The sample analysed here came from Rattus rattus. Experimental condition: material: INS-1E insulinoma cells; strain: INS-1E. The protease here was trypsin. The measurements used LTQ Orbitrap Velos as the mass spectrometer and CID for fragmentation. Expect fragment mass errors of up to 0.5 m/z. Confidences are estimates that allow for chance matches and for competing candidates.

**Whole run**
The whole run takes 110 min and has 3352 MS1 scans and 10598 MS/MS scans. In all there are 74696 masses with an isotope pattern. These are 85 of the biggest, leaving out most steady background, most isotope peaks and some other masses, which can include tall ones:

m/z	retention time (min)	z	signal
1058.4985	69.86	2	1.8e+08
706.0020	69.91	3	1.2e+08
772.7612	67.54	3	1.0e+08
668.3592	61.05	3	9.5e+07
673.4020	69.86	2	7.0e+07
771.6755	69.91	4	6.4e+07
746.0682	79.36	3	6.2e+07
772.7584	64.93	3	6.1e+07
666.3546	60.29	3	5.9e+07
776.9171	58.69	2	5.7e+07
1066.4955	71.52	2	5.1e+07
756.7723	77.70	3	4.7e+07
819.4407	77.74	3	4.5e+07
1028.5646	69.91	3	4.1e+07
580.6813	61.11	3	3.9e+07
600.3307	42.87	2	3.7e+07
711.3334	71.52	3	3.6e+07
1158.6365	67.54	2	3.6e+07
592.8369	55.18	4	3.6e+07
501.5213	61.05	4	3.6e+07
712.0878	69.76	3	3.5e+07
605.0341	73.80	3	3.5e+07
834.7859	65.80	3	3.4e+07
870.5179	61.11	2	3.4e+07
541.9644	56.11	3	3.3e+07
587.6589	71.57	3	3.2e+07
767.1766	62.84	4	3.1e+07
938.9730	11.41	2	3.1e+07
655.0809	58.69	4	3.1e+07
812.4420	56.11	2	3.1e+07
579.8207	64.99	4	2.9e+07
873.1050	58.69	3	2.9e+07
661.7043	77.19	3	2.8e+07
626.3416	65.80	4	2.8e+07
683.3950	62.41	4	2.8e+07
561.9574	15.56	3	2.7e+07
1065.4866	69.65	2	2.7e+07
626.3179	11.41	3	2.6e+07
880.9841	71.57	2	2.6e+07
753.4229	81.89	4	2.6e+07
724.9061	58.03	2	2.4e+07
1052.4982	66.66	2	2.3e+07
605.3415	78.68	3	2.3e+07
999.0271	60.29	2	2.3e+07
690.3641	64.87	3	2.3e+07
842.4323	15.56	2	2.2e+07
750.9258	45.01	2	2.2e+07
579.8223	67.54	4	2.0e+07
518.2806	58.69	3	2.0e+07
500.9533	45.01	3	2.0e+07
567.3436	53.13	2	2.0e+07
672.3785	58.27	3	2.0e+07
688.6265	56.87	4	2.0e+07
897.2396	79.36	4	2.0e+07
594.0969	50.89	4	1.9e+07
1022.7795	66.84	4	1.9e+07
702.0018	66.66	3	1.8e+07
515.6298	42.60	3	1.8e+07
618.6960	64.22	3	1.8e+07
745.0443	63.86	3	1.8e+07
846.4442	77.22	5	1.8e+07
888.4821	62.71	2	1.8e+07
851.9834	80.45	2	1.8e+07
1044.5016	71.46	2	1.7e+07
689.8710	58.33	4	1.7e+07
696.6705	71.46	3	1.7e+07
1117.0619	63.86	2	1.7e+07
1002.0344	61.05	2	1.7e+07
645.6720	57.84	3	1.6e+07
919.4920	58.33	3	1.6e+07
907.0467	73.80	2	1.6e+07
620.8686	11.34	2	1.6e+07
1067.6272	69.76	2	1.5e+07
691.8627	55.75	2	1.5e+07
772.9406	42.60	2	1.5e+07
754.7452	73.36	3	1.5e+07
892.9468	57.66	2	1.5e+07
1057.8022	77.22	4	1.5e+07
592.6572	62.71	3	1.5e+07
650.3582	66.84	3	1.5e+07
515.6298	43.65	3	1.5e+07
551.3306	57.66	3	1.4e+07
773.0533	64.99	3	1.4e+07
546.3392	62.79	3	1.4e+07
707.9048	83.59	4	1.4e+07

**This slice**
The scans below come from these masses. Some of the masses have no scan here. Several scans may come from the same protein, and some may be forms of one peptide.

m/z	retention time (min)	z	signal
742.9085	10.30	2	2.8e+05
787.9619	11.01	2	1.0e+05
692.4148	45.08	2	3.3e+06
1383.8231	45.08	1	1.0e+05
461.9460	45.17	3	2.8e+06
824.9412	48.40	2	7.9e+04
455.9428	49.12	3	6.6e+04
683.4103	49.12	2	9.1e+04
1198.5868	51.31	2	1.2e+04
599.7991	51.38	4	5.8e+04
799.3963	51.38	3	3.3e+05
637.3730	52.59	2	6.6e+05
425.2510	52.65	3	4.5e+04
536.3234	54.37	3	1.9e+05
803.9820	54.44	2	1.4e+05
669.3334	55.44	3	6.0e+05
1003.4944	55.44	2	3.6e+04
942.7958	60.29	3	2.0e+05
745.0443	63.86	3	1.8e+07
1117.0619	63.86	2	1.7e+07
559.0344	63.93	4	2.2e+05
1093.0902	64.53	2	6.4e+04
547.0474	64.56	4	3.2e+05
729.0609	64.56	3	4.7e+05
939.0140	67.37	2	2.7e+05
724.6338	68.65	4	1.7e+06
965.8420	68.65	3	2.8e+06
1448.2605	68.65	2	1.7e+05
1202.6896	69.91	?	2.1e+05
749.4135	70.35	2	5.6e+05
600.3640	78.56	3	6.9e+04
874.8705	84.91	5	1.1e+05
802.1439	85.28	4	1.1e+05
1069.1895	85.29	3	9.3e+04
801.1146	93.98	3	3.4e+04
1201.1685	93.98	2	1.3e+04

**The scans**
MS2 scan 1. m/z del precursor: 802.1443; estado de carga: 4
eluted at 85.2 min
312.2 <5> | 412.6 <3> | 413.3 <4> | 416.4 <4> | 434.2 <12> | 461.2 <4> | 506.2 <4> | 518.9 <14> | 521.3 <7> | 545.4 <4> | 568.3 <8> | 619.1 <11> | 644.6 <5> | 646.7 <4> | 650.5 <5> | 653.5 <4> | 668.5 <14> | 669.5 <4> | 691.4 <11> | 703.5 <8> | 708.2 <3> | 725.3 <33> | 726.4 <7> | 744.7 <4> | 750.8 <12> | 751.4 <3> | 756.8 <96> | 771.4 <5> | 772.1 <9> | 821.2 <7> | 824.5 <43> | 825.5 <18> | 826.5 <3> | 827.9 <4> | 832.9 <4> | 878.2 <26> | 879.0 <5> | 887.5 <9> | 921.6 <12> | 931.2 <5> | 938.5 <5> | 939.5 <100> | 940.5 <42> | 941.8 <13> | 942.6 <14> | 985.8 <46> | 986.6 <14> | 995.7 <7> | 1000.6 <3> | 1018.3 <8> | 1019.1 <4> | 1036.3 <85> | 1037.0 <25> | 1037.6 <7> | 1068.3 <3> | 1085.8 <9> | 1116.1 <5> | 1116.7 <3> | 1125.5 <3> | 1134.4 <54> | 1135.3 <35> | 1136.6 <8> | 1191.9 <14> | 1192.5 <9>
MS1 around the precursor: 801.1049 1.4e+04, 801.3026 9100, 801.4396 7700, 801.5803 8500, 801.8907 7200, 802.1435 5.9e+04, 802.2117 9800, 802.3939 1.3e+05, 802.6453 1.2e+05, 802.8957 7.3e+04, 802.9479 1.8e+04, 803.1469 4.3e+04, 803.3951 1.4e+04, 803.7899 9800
Interpretation: (itraq8)-ESFGVDPVTSQNVQYFLDRFYM(ox)SR (prob. 99%)
Annotated peaks:
771.4 y11++
878.2 y13++
941.8 y14++
985.8 y15++
1036.3 y16++
691.4 y16+++
1085.8 y17++
1134.4 y18++
756.8 y18+++
1191.9 y19++
434.2 b1
521.3 b2
668.5 b3
725.3 b4
824.5 b5
939.5 b6
518.9 b7++
619.1 b9++
832.9 b13++
921.6 b6-H2O
669.5 b3 isotope
726.4 b4 isotope
825.5 b5 isotope
940.5 b6 isotope

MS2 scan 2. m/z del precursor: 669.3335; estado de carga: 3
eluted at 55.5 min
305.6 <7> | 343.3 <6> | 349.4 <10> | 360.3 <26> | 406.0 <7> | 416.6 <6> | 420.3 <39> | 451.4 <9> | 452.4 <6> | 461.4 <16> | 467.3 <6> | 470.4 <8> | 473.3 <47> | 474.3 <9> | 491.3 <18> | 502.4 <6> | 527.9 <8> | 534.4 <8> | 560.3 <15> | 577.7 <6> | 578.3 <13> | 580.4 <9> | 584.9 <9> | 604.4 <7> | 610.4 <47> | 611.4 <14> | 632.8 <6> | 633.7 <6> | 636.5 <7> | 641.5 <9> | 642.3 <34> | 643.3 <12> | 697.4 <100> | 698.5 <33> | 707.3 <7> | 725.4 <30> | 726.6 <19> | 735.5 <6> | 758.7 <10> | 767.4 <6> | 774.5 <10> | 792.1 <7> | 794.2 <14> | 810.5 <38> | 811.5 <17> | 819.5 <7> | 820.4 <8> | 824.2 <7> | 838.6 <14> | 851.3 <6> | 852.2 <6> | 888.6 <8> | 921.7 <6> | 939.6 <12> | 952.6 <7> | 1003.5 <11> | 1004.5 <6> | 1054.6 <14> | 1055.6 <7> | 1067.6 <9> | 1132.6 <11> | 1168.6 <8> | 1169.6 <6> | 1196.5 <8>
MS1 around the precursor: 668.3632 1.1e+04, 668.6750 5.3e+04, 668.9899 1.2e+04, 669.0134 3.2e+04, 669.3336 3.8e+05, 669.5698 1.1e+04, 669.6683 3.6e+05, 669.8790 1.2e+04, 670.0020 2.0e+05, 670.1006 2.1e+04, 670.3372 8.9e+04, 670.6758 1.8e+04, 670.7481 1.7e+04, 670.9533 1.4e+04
Interpretation: (itraq8)-DASM(ox)LNDELSHINAR (prob. 99%)
Annotated peaks:
360.3 y3
473.3 y4
610.4 y5
697.4 y6
349.4 y6++
810.5 y7
406.0 y7++
939.6 y8
470.4 y8++
1054.6 y9
527.9 y9++
1168.6 y10
584.9 y10++
641.5 y11++
794.2 y14++
420.3 b1
491.3 b2
578.3 b3
725.4 b4
838.6 b5
952.6 b6
1067.6 b7
534.4 b7++
1196.5 b8
767.4 b11++
824.2 b12++
343.3 y3-NH3
461.4 y8-H2O++
560.3 b3-H2O
707.3 b4-H2O
820.4 b5-H2O
758.7 y13++ or b11-H2O++
474.3 y4 isotope
611.4 y5 isotope
698.5 y6 isotope
811.5 y7 isotope
1055.6 y9 isotope
1169.6 y10 isotope

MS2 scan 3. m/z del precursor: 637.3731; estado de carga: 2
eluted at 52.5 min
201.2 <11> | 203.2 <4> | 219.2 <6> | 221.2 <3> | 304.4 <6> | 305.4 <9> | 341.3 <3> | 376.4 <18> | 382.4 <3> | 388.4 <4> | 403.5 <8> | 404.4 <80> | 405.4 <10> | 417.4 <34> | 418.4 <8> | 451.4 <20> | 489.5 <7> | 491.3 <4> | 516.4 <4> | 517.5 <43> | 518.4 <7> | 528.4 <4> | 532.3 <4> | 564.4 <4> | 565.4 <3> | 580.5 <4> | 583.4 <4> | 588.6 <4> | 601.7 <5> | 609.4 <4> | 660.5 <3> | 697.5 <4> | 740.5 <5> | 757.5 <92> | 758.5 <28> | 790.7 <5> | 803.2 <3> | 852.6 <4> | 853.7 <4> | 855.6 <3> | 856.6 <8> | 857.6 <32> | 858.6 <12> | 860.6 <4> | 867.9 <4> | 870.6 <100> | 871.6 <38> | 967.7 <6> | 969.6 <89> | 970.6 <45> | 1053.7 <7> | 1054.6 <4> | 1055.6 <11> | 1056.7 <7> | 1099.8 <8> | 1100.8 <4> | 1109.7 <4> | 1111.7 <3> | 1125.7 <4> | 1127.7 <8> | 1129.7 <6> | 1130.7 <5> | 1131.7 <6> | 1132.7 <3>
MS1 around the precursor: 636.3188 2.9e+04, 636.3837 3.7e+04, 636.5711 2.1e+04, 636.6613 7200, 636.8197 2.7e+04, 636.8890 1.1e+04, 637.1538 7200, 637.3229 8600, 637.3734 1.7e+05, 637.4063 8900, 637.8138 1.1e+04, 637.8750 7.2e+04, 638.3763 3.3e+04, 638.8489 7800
Interpretation: (itraq8)-VLPQDLER (prob. 99%)
Annotated peaks:
304.4 y2
417.4 y3
532.3 y4
660.5 y5
757.5 y6
870.6 y7
404.4 b1
517.5 b2
857.6 b5
1099.8 b7
740.5 y6-NH3
852.6 y7-H2O
376.4 a1
489.5 a2
405.4 b1 isotope
418.4 y3 isotope
518.4 b2 isotope
758.5 y6 isotope
858.6 b5 isotope
871.6 y7 isotope
1100.8 b7 isotope

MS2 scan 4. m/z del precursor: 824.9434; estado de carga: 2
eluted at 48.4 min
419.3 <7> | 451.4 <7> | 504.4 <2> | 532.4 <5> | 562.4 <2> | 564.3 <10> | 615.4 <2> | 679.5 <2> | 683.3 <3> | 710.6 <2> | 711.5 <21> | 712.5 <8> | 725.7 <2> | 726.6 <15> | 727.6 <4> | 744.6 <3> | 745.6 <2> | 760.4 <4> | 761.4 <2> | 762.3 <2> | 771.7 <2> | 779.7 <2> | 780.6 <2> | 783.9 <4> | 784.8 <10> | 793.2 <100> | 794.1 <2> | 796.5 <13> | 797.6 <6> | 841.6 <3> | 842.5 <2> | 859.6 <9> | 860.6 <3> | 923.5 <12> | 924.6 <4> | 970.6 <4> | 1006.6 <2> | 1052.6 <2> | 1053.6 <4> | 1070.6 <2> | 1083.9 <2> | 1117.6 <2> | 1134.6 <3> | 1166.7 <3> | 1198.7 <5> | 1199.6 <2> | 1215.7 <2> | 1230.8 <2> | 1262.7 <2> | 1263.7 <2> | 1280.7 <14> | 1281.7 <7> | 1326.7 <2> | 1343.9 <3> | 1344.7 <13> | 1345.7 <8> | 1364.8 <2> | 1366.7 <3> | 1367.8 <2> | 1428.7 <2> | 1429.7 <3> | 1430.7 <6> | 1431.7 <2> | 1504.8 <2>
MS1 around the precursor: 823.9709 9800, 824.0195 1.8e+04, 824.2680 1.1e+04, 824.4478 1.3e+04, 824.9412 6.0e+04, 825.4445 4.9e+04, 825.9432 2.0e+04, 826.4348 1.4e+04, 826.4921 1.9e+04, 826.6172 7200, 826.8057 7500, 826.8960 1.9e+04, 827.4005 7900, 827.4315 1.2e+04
Interpretation: (itraq8)-NLM(ox)EDFQK(itraq8) (prob. 99%)
Annotated peaks:
451.4 y1
726.6 y3
841.6 y4
970.6 y5
1117.6 y6
419.3 b1
532.4 b2
679.5 b3
923.5 b5
1070.6 b6
1198.7 b7
1052.6 b6-H2O
1053.6 b6-NH3
504.4 a2
727.6 y3 isotope
842.5 y4 isotope
924.6 b5 isotope
1199.6 b7 isotope

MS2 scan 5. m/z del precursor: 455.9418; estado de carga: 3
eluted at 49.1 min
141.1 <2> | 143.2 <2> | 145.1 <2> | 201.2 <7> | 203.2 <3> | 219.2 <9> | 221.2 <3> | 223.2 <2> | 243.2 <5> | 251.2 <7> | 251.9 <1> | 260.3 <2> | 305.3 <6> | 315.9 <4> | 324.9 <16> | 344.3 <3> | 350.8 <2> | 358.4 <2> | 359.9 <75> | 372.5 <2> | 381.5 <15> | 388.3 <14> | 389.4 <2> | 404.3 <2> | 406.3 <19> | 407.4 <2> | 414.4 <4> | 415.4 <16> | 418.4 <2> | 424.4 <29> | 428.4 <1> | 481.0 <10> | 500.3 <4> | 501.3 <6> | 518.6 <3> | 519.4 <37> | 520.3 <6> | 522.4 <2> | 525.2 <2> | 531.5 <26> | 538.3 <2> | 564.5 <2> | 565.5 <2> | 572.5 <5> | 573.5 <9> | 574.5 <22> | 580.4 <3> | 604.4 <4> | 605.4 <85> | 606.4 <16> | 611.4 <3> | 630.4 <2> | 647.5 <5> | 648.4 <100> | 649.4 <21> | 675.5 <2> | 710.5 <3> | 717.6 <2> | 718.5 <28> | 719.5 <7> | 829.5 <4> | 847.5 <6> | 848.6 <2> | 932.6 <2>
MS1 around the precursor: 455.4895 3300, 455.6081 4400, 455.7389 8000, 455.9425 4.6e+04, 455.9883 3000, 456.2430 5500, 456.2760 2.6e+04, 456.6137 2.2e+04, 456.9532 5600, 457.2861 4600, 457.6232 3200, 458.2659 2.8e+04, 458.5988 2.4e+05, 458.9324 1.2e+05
Interpretation: (itraq8)-TIELD(-h2o)GK(itraq8) (prob. 85%)
Annotated peaks:
605.4 y3
718.5 y4
359.9 y4++
847.5 y5
424.4 y5++
481.0 y6++
406.3 b1
519.4 b2
648.4 b3
324.9 b3++
381.5 b4++
829.5 y5-H2O
415.4 y5-H2O++
501.3 b2-H2O
630.4 b3-H2O
407.4 b1 isotope
520.3 b2 isotope
606.4 y3 isotope
649.4 b3 isotope
719.5 y4 isotope
848.6 y5 isotope

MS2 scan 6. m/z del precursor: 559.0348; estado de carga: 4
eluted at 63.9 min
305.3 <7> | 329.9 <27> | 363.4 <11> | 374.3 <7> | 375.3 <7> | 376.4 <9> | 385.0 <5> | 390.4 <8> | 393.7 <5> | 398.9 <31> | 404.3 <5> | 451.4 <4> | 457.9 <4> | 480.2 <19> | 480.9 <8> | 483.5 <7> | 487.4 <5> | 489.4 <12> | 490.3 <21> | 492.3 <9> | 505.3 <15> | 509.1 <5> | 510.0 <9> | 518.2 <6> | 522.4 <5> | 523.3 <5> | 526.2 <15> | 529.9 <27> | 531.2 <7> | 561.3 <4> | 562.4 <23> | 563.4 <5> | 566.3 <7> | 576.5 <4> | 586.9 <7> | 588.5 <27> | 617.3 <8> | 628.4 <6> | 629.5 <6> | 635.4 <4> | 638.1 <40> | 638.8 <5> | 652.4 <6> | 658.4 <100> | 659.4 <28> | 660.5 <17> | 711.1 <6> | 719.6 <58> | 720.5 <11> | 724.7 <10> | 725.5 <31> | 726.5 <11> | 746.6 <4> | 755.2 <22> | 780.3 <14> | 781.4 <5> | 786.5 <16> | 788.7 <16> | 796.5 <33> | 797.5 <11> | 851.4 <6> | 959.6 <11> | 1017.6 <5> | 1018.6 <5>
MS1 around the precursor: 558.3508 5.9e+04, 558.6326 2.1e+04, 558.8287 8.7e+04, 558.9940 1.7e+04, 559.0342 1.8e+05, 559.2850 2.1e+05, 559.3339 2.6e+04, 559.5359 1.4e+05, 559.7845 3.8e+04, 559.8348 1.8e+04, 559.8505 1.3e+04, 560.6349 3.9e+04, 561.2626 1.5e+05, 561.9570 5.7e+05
Interpretation: (itraq8)-SLGYAYVNFQQPADAER (prob. 99%)
Annotated peaks:
375.3 y3
490.3 y4
561.3 y5
658.4 y6
329.9 y6++
786.5 y7
457.9 y8++
588.5 y10++
638.1 y11++
719.6 y12++
755.2 y13++
505.3 b2
562.4 b3
725.5 b4
363.4 b4++
796.5 b5
398.9 b5++
959.6 b6
529.9 b7++
586.9 b8++
724.7 b10++
788.7 b11++
487.4 b2-H2O
563.4 b3 isotope
659.4 y6 isotope
726.5 b4 isotope
797.5 b5 isotope

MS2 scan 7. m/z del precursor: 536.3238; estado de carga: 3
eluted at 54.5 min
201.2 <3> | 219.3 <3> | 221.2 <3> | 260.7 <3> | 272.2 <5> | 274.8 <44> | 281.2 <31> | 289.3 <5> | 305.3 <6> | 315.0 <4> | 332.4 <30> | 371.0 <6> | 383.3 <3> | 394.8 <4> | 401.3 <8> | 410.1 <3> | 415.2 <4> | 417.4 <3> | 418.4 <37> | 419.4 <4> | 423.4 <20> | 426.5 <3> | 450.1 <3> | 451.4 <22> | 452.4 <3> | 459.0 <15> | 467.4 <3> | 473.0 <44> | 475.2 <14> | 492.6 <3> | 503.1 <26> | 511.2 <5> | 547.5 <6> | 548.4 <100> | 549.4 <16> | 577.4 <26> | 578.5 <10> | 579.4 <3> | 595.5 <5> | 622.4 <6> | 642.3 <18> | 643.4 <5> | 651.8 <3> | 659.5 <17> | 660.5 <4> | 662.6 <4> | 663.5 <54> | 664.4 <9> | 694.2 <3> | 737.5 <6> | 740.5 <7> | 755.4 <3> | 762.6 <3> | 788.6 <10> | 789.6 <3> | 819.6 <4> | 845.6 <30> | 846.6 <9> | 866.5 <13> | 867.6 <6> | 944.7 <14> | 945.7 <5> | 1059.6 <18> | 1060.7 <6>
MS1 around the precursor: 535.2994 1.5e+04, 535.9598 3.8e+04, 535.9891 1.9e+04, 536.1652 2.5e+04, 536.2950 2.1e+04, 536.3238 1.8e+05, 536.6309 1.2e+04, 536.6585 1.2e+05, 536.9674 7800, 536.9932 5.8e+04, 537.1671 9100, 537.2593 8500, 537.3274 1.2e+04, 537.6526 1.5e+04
Interpretation: (itraq8)-ILQEGVDPK(itraq8) (prob. 99%)
Annotated peaks:
451.4 y1
548.4 y2
274.8 y2++
663.5 y3
332.4 y3++
762.6 y4
819.6 y5
475.2 y6++
595.5 y8++
418.4 b1
659.5 b3
788.6 b4
394.8 b4++
845.6 b5
423.4 b5++
944.7 b6
473.0 b6++
1059.6 b7
419.4 b1 isotope
452.4 y1 isotope
549.4 y2 isotope
660.5 b3 isotope
664.4 y3 isotope
789.6 b4 isotope
846.6 b5 isotope
945.7 b6 isotope
1060.7 b7 isotope

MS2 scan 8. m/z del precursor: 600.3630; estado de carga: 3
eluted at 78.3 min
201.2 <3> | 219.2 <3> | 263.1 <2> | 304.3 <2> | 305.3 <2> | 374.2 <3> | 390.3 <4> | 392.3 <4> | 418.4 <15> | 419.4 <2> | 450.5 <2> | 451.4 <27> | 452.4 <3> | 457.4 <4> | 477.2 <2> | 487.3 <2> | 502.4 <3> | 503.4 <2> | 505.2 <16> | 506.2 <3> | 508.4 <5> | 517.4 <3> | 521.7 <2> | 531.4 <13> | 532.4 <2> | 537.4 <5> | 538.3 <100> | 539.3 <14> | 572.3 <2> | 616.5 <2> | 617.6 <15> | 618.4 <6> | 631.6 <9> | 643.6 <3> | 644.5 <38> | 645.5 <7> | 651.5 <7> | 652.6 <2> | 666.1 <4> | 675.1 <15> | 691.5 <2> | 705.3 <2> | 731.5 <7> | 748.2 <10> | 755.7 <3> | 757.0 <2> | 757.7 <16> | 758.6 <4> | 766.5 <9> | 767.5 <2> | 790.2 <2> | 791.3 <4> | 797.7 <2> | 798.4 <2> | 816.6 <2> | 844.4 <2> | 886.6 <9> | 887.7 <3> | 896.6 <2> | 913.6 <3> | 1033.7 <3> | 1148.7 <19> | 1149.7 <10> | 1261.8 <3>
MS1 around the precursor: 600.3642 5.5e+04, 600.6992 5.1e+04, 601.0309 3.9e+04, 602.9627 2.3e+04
Interpretation: (itraq8)-ILILEM(ox)DISK(itraq8) (prob. 99%)
Annotated peaks:
451.4 y1
538.3 y2
651.5 y3
766.5 y4
913.6 y5
457.4 y5++
418.4 b1
531.4 b2
644.5 b3
757.7 b4
886.6 b5
1033.7 b6
517.4 b6++
1148.7 b7
1261.8 b8
631.6 b8++
675.1 b9++
508.4 b6-H2O++
666.1 b9-H2O++
390.3 a1
616.5 a3
419.4 b1 isotope
452.4 y1 isotope
532.4 b2 isotope
539.3 y2 isotope
645.5 b3 isotope
652.6 y3 isotope
758.6 b4 isotope
767.5 y4 isotope
887.7 b5 isotope
1149.7 b7 isotope

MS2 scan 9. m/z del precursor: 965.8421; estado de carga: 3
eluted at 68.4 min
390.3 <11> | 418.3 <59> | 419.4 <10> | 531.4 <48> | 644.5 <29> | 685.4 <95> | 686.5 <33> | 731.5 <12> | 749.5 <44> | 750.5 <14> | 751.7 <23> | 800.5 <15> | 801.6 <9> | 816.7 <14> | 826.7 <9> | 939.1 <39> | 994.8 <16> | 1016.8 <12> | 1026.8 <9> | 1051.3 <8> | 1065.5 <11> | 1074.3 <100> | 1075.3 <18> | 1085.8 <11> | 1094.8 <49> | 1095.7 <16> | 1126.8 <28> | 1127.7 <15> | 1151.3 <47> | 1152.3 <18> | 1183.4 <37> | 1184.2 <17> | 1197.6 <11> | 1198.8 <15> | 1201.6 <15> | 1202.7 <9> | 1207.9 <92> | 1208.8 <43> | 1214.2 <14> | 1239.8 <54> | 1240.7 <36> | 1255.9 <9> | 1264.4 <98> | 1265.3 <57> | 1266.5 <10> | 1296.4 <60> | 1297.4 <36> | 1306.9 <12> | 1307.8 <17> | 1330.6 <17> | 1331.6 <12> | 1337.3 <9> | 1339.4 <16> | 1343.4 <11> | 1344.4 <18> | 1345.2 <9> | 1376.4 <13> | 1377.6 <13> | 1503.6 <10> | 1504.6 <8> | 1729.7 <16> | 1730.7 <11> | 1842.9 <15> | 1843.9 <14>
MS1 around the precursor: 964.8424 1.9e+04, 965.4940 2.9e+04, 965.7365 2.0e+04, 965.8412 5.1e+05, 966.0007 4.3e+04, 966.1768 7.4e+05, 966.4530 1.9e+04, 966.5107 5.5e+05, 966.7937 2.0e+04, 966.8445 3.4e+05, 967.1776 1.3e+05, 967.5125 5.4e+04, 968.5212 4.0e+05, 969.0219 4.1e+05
Interpretation: (itraq8)-LLISLSQGNRDESTNVDM(ox)SLVQR (prob. 90%)
Annotated peaks:
749.5 y6
1026.8 y18++
1126.8 y20++
1183.4 y21++
1239.8 y22++
418.3 b1
531.4 b2
644.5 b3
731.5 b4
1016.8 b16++
1074.3 b17++
826.7 b5-H2O
390.3 a1
751.7 b11++ or y20+++
1065.5 b17-NH3++ or b17-H2O++
419.4 b1 isotope
750.5 y6 isotope

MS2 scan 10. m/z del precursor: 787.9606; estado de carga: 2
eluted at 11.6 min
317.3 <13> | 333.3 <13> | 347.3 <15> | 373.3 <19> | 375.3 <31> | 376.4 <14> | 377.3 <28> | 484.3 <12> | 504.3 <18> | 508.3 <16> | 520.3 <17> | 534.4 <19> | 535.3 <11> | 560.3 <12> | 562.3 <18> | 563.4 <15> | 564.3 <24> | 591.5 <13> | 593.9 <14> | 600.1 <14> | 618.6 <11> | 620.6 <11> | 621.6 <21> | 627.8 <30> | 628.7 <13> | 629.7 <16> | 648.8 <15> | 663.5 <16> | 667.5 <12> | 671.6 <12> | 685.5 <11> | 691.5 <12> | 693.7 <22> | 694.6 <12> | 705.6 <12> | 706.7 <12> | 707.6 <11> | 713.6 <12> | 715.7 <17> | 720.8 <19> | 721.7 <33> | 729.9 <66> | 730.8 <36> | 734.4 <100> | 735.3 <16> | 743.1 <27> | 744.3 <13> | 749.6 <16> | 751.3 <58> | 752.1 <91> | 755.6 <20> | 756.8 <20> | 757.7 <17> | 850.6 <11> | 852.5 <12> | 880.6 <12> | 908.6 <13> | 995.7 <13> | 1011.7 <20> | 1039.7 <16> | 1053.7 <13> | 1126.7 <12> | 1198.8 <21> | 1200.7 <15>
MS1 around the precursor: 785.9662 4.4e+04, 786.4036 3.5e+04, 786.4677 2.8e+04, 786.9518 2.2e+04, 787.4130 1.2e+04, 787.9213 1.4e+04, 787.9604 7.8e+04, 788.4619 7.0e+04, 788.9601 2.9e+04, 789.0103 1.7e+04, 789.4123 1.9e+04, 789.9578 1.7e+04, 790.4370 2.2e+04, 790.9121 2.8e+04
Interpretation: no confident match

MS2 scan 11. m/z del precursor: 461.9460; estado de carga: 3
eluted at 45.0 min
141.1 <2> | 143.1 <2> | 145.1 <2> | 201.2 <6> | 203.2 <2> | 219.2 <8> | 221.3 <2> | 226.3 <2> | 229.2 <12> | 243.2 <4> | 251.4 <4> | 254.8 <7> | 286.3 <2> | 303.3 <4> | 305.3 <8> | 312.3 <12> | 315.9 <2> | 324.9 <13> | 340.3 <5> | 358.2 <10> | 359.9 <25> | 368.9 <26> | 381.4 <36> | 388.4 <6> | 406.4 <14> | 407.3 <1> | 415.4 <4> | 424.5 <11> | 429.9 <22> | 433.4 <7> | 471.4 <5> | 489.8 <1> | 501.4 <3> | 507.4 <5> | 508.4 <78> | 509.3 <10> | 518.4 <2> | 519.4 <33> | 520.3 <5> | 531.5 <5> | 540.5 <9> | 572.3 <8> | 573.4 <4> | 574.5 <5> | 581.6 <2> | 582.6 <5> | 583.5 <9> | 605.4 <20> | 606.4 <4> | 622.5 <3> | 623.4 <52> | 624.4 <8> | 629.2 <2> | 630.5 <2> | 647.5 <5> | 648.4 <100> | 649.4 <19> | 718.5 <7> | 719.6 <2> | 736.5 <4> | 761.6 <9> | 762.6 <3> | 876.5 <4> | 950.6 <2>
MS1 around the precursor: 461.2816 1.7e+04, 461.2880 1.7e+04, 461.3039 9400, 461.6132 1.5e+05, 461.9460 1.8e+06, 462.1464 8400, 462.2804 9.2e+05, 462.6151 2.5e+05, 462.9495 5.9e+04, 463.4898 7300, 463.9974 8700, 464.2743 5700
Compared with scan 5, the neutral mass is about 18.01 Da heavier. The peaks in common include scan 5's b1, b2, b3, b3++ and b4++. Shifted by that mass, divided by the ion's charge: that scan's y3 to 623.4, y4 to 736.5, y4++ to 368.9.
Interpretation: (itraq8)-TIELDGK(itraq8) (prob. 90%); or (itraq8)-TLEIDGK(itraq8) (prob. 5%)
Annotated peaks for the leading candidate:
508.4 y2
254.8 y2++
623.4 y3
312.3 y3++
736.5 y4
368.9 y4++
406.4 b1
519.4 b2
648.4 b3
324.9 b3++
761.6 b4
381.4 b4++
876.5 b5
605.4 y3-H2O
718.5 y4-H2O
359.9 y4-H2O++
424.5 y5-H2O++
501.4 b2-H2O
429.9 b5-H2O++
407.3 b1 isotope
509.3 y2 isotope
520.3 b2 isotope
624.4 y3 isotope
649.4 b3 isotope
719.6 y4-H2O isotope
762.6 b4 isotope

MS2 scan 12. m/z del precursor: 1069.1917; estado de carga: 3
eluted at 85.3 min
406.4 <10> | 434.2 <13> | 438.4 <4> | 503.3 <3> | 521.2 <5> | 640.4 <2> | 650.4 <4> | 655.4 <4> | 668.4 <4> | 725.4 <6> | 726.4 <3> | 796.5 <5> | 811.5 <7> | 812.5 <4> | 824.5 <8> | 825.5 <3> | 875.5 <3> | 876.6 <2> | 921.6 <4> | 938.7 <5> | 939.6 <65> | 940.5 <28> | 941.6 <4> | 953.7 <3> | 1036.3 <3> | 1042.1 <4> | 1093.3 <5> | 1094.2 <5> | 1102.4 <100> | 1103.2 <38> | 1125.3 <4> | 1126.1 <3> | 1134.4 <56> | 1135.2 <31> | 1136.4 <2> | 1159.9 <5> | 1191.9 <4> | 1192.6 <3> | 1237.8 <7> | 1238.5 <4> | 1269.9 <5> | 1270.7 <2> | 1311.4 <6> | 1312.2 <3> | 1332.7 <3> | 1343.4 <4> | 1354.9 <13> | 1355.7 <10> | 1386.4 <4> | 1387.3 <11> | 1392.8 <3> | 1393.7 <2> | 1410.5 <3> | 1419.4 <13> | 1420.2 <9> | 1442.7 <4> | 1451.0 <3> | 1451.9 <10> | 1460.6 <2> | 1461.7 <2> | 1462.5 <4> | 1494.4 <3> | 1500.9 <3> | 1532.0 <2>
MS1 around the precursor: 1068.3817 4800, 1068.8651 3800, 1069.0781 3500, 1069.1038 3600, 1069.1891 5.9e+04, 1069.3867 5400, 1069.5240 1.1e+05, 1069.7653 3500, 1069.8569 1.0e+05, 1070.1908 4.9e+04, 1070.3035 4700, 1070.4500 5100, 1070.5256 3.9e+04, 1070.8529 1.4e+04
The same neutral mass as scan 1, at another charge and at about the same time. Shared peaks include that scan's b1, b2, b3, b4, b5, b6 and y18++.
Interpretation: (itraq8)-ESFGVDPVTSQNVQYFLDRFYM(ox)SR (prob. 99%)
Annotated peaks:
875.5 y6
1134.4 y18++
1269.9 y21++
1343.4 y22++
434.2 b1
521.2 b2
668.4 b3
725.4 b4
824.5 b5
939.6 b6
1451.9 b11
503.3 b2-H2O
650.4 b3-H2O
406.4 a1
640.4 a3
726.4 b4 isotope
825.5 b5 isotope
940.5 b6 isotope

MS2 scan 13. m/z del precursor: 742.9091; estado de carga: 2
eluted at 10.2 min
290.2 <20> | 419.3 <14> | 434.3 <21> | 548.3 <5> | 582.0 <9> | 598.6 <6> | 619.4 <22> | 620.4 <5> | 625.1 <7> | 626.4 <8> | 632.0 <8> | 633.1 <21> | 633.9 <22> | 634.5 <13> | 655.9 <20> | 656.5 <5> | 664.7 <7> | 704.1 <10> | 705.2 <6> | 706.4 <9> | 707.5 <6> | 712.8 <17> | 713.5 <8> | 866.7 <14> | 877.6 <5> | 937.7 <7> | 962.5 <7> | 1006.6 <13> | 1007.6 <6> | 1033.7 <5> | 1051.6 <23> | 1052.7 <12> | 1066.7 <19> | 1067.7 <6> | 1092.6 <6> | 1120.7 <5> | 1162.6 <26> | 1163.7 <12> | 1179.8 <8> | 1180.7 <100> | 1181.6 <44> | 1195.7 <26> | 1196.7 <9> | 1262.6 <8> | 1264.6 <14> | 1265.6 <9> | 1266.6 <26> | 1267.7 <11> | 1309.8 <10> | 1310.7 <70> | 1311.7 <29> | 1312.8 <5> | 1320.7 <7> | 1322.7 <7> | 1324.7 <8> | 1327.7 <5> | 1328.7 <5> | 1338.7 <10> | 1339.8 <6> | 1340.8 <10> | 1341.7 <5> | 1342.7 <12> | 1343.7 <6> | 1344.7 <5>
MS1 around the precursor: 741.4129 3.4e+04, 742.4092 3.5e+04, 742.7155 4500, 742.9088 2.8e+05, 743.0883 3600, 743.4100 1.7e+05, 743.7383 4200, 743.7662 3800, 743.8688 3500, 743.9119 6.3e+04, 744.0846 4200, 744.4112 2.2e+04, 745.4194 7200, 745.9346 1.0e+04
Interpretation: (itraq8)-EK(itraq8)AEEDR (prob. 99%)
Annotated peaks:
290.2 y2
419.3 y3
548.3 y4
619.4 y5
1051.6 y6
434.3 b1
866.7 b2
937.7 b3
1066.7 b4
1195.7 b5
1310.7 b6
655.9 b6++
1033.7 y6-H2O
620.4 y5 isotope
1052.7 y6 isotope
1067.7 b4 isotope
1196.7 b5 isotope
1311.7 b6 isotope

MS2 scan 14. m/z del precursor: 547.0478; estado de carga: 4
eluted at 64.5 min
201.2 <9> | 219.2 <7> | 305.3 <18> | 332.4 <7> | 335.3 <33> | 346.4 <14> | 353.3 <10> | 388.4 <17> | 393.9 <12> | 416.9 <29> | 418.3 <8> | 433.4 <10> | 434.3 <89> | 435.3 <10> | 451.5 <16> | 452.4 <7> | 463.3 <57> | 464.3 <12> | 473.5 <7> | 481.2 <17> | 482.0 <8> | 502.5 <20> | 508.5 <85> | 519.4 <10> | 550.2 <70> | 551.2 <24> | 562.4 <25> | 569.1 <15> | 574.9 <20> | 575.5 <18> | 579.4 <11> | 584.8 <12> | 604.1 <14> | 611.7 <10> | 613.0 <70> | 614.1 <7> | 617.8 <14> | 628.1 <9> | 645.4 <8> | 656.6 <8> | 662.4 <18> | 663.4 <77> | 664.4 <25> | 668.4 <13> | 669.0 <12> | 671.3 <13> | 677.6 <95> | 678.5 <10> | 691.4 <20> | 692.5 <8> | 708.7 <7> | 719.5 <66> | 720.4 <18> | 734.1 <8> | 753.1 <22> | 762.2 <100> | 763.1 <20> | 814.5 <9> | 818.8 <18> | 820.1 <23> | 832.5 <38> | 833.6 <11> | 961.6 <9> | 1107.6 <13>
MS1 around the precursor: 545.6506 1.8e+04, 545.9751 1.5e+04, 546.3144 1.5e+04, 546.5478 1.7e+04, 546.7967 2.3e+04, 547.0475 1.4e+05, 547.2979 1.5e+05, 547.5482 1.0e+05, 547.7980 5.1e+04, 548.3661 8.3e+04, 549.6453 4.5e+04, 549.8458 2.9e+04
Interpretation: (itraq8)-EIDGLEEK(itraq8)LSQC(cam)R (prob. 99%)
Annotated peaks:
335.3 y2
463.3 y3
550.2 y4
663.4 y5
332.4 y5++
613.0 y7++
677.6 y8++
734.1 y9++
820.1 y11++
434.3 b1
662.4 b3
719.5 b4
832.5 b5
961.6 b6
762.2 b8++
818.8 b9++
814.5 b5-H2O
753.1 b8-H2O++
519.4 a2
691.4 a4
435.3 b1 isotope
464.3 y3 isotope
551.2 y4 isotope
664.4 y5 isotope
720.4 b4 isotope
833.6 b5 isotope

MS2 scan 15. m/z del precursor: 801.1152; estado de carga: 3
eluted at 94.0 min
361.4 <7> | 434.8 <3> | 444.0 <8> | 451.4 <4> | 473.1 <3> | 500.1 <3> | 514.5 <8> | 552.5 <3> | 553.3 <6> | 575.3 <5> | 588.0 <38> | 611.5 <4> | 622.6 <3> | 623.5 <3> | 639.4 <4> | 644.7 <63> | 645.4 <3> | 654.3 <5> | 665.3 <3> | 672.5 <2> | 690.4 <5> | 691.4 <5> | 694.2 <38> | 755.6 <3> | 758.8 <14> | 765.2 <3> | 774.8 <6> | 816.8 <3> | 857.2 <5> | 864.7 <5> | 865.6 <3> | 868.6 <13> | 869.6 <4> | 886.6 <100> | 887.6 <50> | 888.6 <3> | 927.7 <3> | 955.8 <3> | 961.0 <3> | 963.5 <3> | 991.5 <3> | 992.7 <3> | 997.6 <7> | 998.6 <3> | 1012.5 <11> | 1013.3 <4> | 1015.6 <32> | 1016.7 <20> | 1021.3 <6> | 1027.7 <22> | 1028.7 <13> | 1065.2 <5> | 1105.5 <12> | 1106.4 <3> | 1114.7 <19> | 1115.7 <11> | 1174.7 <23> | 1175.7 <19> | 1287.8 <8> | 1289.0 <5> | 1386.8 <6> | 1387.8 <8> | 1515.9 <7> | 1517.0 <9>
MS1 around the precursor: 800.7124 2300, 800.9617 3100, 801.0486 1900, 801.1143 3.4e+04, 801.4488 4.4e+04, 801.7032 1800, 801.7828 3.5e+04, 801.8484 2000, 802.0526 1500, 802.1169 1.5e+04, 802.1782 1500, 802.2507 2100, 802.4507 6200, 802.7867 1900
Interpretation: (itraq8)-TFTPLYFLVEPVDTLSVR (prob. 99%)
Annotated peaks:
361.4 y3
575.3 y5
690.4 y6
886.6 y8
1015.6 y9
1114.7 y10
553.3 b2
654.3 b3
864.7 b5
1027.7 b6
514.5 b6++
1174.7 b7
588.0 b7++
1287.8 b8
644.7 b8++
1386.8 b9
694.2 b9++
1515.9 b10
758.8 b10++
1021.3 b15++
672.5 y6-H2O
868.6 y8-H2O
997.6 y9-H2O
1012.5 b15-H2O++ or b15-NH3++
1105.5 b17-H2O++ or b17-NH3++
887.6 y8 isotope
1016.7 y9 isotope
1028.7 b6 isotope
1115.7 y10 isotope
1175.7 b7 isotope

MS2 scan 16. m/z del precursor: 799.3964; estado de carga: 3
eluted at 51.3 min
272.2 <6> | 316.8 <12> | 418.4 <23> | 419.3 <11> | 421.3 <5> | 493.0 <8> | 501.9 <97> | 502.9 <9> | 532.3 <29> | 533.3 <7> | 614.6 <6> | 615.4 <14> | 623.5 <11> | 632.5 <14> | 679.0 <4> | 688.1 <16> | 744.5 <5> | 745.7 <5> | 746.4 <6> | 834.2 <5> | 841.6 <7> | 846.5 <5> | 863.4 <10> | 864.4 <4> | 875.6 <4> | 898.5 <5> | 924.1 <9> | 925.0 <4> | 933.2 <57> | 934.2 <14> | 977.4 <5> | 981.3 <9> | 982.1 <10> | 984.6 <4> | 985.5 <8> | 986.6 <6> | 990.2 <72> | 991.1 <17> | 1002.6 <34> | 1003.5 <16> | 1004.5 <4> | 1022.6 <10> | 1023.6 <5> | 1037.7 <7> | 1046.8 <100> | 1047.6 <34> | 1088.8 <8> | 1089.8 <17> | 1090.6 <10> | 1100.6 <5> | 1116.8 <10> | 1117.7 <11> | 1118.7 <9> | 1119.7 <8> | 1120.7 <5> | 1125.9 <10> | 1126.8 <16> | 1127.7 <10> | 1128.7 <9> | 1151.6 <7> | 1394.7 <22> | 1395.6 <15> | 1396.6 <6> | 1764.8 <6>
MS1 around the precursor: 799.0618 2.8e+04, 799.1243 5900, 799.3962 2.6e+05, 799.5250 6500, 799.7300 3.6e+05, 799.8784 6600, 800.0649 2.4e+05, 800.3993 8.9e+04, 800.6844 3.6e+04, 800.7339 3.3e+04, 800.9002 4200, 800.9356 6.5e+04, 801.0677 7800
Interpretation: (itraq8)-LNPTYEEQDSGPEGRFPR (prob. 99%)
Annotated peaks:
272.2 y2
419.3 y3
632.5 y5
316.8 y5++
1002.6 y9
501.9 y9++
623.5 y11++
688.1 y12++
834.2 y14++
933.2 y16++
990.2 y17++
418.4 b1
532.3 b2
1022.6 b6
1151.6 b7
1394.7 b9
1764.8 b13
615.4 y5-NH3
744.5 y6-NH3
841.6 y7-NH3
898.5 y8-NH3
984.6 y9-H2O
985.5 y9-NH3
1100.6 y10-NH3
679.0 y12-H2O++
924.1 y16-H2O++
533.3 b2 isotope
986.6 y9-NH3 isotope
1003.5 y9 isotope
1023.6 b6 isotope
1395.6 b9 isotope

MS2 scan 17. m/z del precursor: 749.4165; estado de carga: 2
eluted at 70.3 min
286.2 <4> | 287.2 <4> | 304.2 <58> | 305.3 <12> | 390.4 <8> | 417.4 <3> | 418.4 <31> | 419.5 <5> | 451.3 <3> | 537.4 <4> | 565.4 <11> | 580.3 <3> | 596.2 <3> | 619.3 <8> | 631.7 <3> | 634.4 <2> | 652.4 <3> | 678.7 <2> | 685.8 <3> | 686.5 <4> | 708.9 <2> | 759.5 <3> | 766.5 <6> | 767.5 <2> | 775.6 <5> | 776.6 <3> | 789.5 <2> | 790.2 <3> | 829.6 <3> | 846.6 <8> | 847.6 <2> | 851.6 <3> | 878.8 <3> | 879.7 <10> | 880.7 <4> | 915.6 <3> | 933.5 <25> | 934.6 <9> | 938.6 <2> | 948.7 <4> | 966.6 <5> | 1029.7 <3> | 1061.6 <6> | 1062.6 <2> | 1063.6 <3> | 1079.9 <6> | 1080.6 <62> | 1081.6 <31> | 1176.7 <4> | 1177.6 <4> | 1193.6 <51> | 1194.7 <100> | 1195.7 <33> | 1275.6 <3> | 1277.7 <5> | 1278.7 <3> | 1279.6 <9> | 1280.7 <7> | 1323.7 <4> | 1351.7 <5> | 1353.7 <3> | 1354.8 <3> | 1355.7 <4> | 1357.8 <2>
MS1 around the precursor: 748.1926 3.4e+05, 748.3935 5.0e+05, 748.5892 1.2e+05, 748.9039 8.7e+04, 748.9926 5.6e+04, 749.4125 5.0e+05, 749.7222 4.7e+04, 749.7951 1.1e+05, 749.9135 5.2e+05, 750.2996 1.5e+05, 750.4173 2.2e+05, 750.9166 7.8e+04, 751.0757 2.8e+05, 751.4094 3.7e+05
Interpretation: (itraq8)-IFSNLSLDER (prob. 99%)
Annotated peaks:
304.2 y2
619.3 y5
846.6 y7
933.5 y8
1080.6 y9
418.4 b1
565.4 b2
652.4 b3
766.5 b4
879.7 b5
966.6 b6
1079.9 b7
1194.7 b8
1323.7 b9
286.2 y2-H2O
287.2 y2-NH3
915.6 y8-H2O
1063.6 y9-NH3
634.4 b3-H2O
948.7 b6-H2O
1061.6 b7-H2O
1176.7 b8-H2O
1177.6 b8-NH3
390.4 a1
537.4 a2
851.6 a5
938.6 a6
767.5 b4 isotope
847.6 y7 isotope
880.7 b5 isotope
934.6 y8 isotope
1081.6 y9 isotope
1195.7 b8 isotope

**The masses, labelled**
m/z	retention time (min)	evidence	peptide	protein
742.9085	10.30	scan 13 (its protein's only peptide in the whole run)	(itraq8)-EK(itraq8)AEEDR	Atp5if1 (rests on one peptide)
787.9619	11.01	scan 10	unassigned	-
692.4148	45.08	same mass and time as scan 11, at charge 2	(itraq8)-TIELDGK(itraq8)	Rab1A (or a close relative)
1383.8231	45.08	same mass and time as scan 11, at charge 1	(itraq8)-TIELDGK(itraq8)	Rab1A (or a close relative)
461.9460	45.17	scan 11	(itraq8)-TIELDGK(itraq8)	Rab1A (or a close relative)
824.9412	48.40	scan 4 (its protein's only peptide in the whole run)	(itraq8)-NLM(ox)EDFQK(itraq8)	Vps45 (rests on one peptide)
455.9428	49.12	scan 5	(itraq8)-TIELD(-h2o)GK(itraq8)	Rab1A (or a close relative)
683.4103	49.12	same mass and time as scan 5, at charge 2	(itraq8)-TIELD(-h2o)GK(itraq8)	Rab1A (or a close relative)
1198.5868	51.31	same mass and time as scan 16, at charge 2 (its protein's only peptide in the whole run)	(itraq8)-LNPTYEEQDSGPEGRFPR	Sh2d5 (rests on one peptide)
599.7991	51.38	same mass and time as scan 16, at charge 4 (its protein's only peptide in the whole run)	(itraq8)-LNPTYEEQDSGPEGRFPR	Sh2d5 (rests on one peptide)
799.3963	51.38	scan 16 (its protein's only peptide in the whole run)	(itraq8)-LNPTYEEQDSGPEGRFPR	Sh2d5 (rests on one peptide)
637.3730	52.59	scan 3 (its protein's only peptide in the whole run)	(itraq8)-VLPQDLER	Surf6 (rests on one peptide)
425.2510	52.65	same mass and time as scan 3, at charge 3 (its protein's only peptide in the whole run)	(itraq8)-VLPQDLER	Surf6 (rests on one peptide)
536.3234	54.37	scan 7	(itraq8)-ILQEGVDPK(itraq8)	Hadha
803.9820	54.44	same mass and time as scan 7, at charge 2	(itraq8)-ILQEGVDPK(itraq8)	Hadha
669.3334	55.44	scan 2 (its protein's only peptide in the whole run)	(itraq8)-DASM(ox)LNDELSHINAR	Traf7 (rests on one peptide)
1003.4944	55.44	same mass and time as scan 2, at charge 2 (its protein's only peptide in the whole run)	(itraq8)-DASM(ox)LNDELSHINAR	Traf7 (rests on one peptide)
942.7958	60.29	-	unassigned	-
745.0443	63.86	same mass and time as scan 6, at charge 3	(itraq8)-SLGYAYVNFQQPADAER	Pabpc1
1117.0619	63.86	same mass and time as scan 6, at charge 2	(itraq8)-SLGYAYVNFQQPADAER	Pabpc1
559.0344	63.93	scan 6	(itraq8)-SLGYAYVNFQQPADAER	Pabpc1
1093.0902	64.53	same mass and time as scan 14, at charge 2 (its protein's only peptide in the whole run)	(itraq8)-EIDGLEEK(itraq8)LSQC(cam)R	Ccdc167 (rests on one peptide)
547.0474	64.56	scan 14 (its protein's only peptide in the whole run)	(itraq8)-EIDGLEEK(itraq8)LSQC(cam)R	Ccdc167 (rests on one peptide)
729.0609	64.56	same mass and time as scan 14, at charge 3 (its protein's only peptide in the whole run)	(itraq8)-EIDGLEEK(itraq8)LSQC(cam)R	Ccdc167 (rests on one peptide)
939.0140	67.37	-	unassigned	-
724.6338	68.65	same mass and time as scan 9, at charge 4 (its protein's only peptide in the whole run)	(itraq8)-LLISLSQGNRDESTNVDM(ox)SLVQR	Anxa11 (rests on one peptide)
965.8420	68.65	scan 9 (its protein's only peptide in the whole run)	(itraq8)-LLISLSQGNRDESTNVDM(ox)SLVQR	Anxa11 (rests on one peptide)
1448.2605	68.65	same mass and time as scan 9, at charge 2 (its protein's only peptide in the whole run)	(itraq8)-LLISLSQGNRDESTNVDM(ox)SLVQR	Anxa11 (rests on one peptide)
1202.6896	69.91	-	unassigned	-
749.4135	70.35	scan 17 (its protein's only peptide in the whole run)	(itraq8)-IFSNLSLDER	Fbxl17 (rests on one peptide)
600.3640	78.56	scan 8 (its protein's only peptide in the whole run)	(itraq8)-ILILEM(ox)DISK(itraq8)	Trip11 (rests on one peptide)
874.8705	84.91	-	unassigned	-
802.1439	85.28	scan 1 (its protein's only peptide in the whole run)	(itraq8)-ESFGVDPVTSQNVQYFLDRFYM(ox)SR	Pdk1 (rests on one peptide)
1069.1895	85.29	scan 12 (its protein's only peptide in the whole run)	(itraq8)-ESFGVDPVTSQNVQYFLDRFYM(ox)SR	Pdk1 (rests on one peptide)
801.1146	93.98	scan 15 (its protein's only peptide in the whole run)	(itraq8)-TFTPLYFLVEPVDTLSVR	Neo1 (rests on one peptide)
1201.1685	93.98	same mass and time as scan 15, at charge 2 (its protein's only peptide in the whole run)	(itraq8)-TFTPLYFLVEPVDTLSVR	Neo1 (rests on one peptide)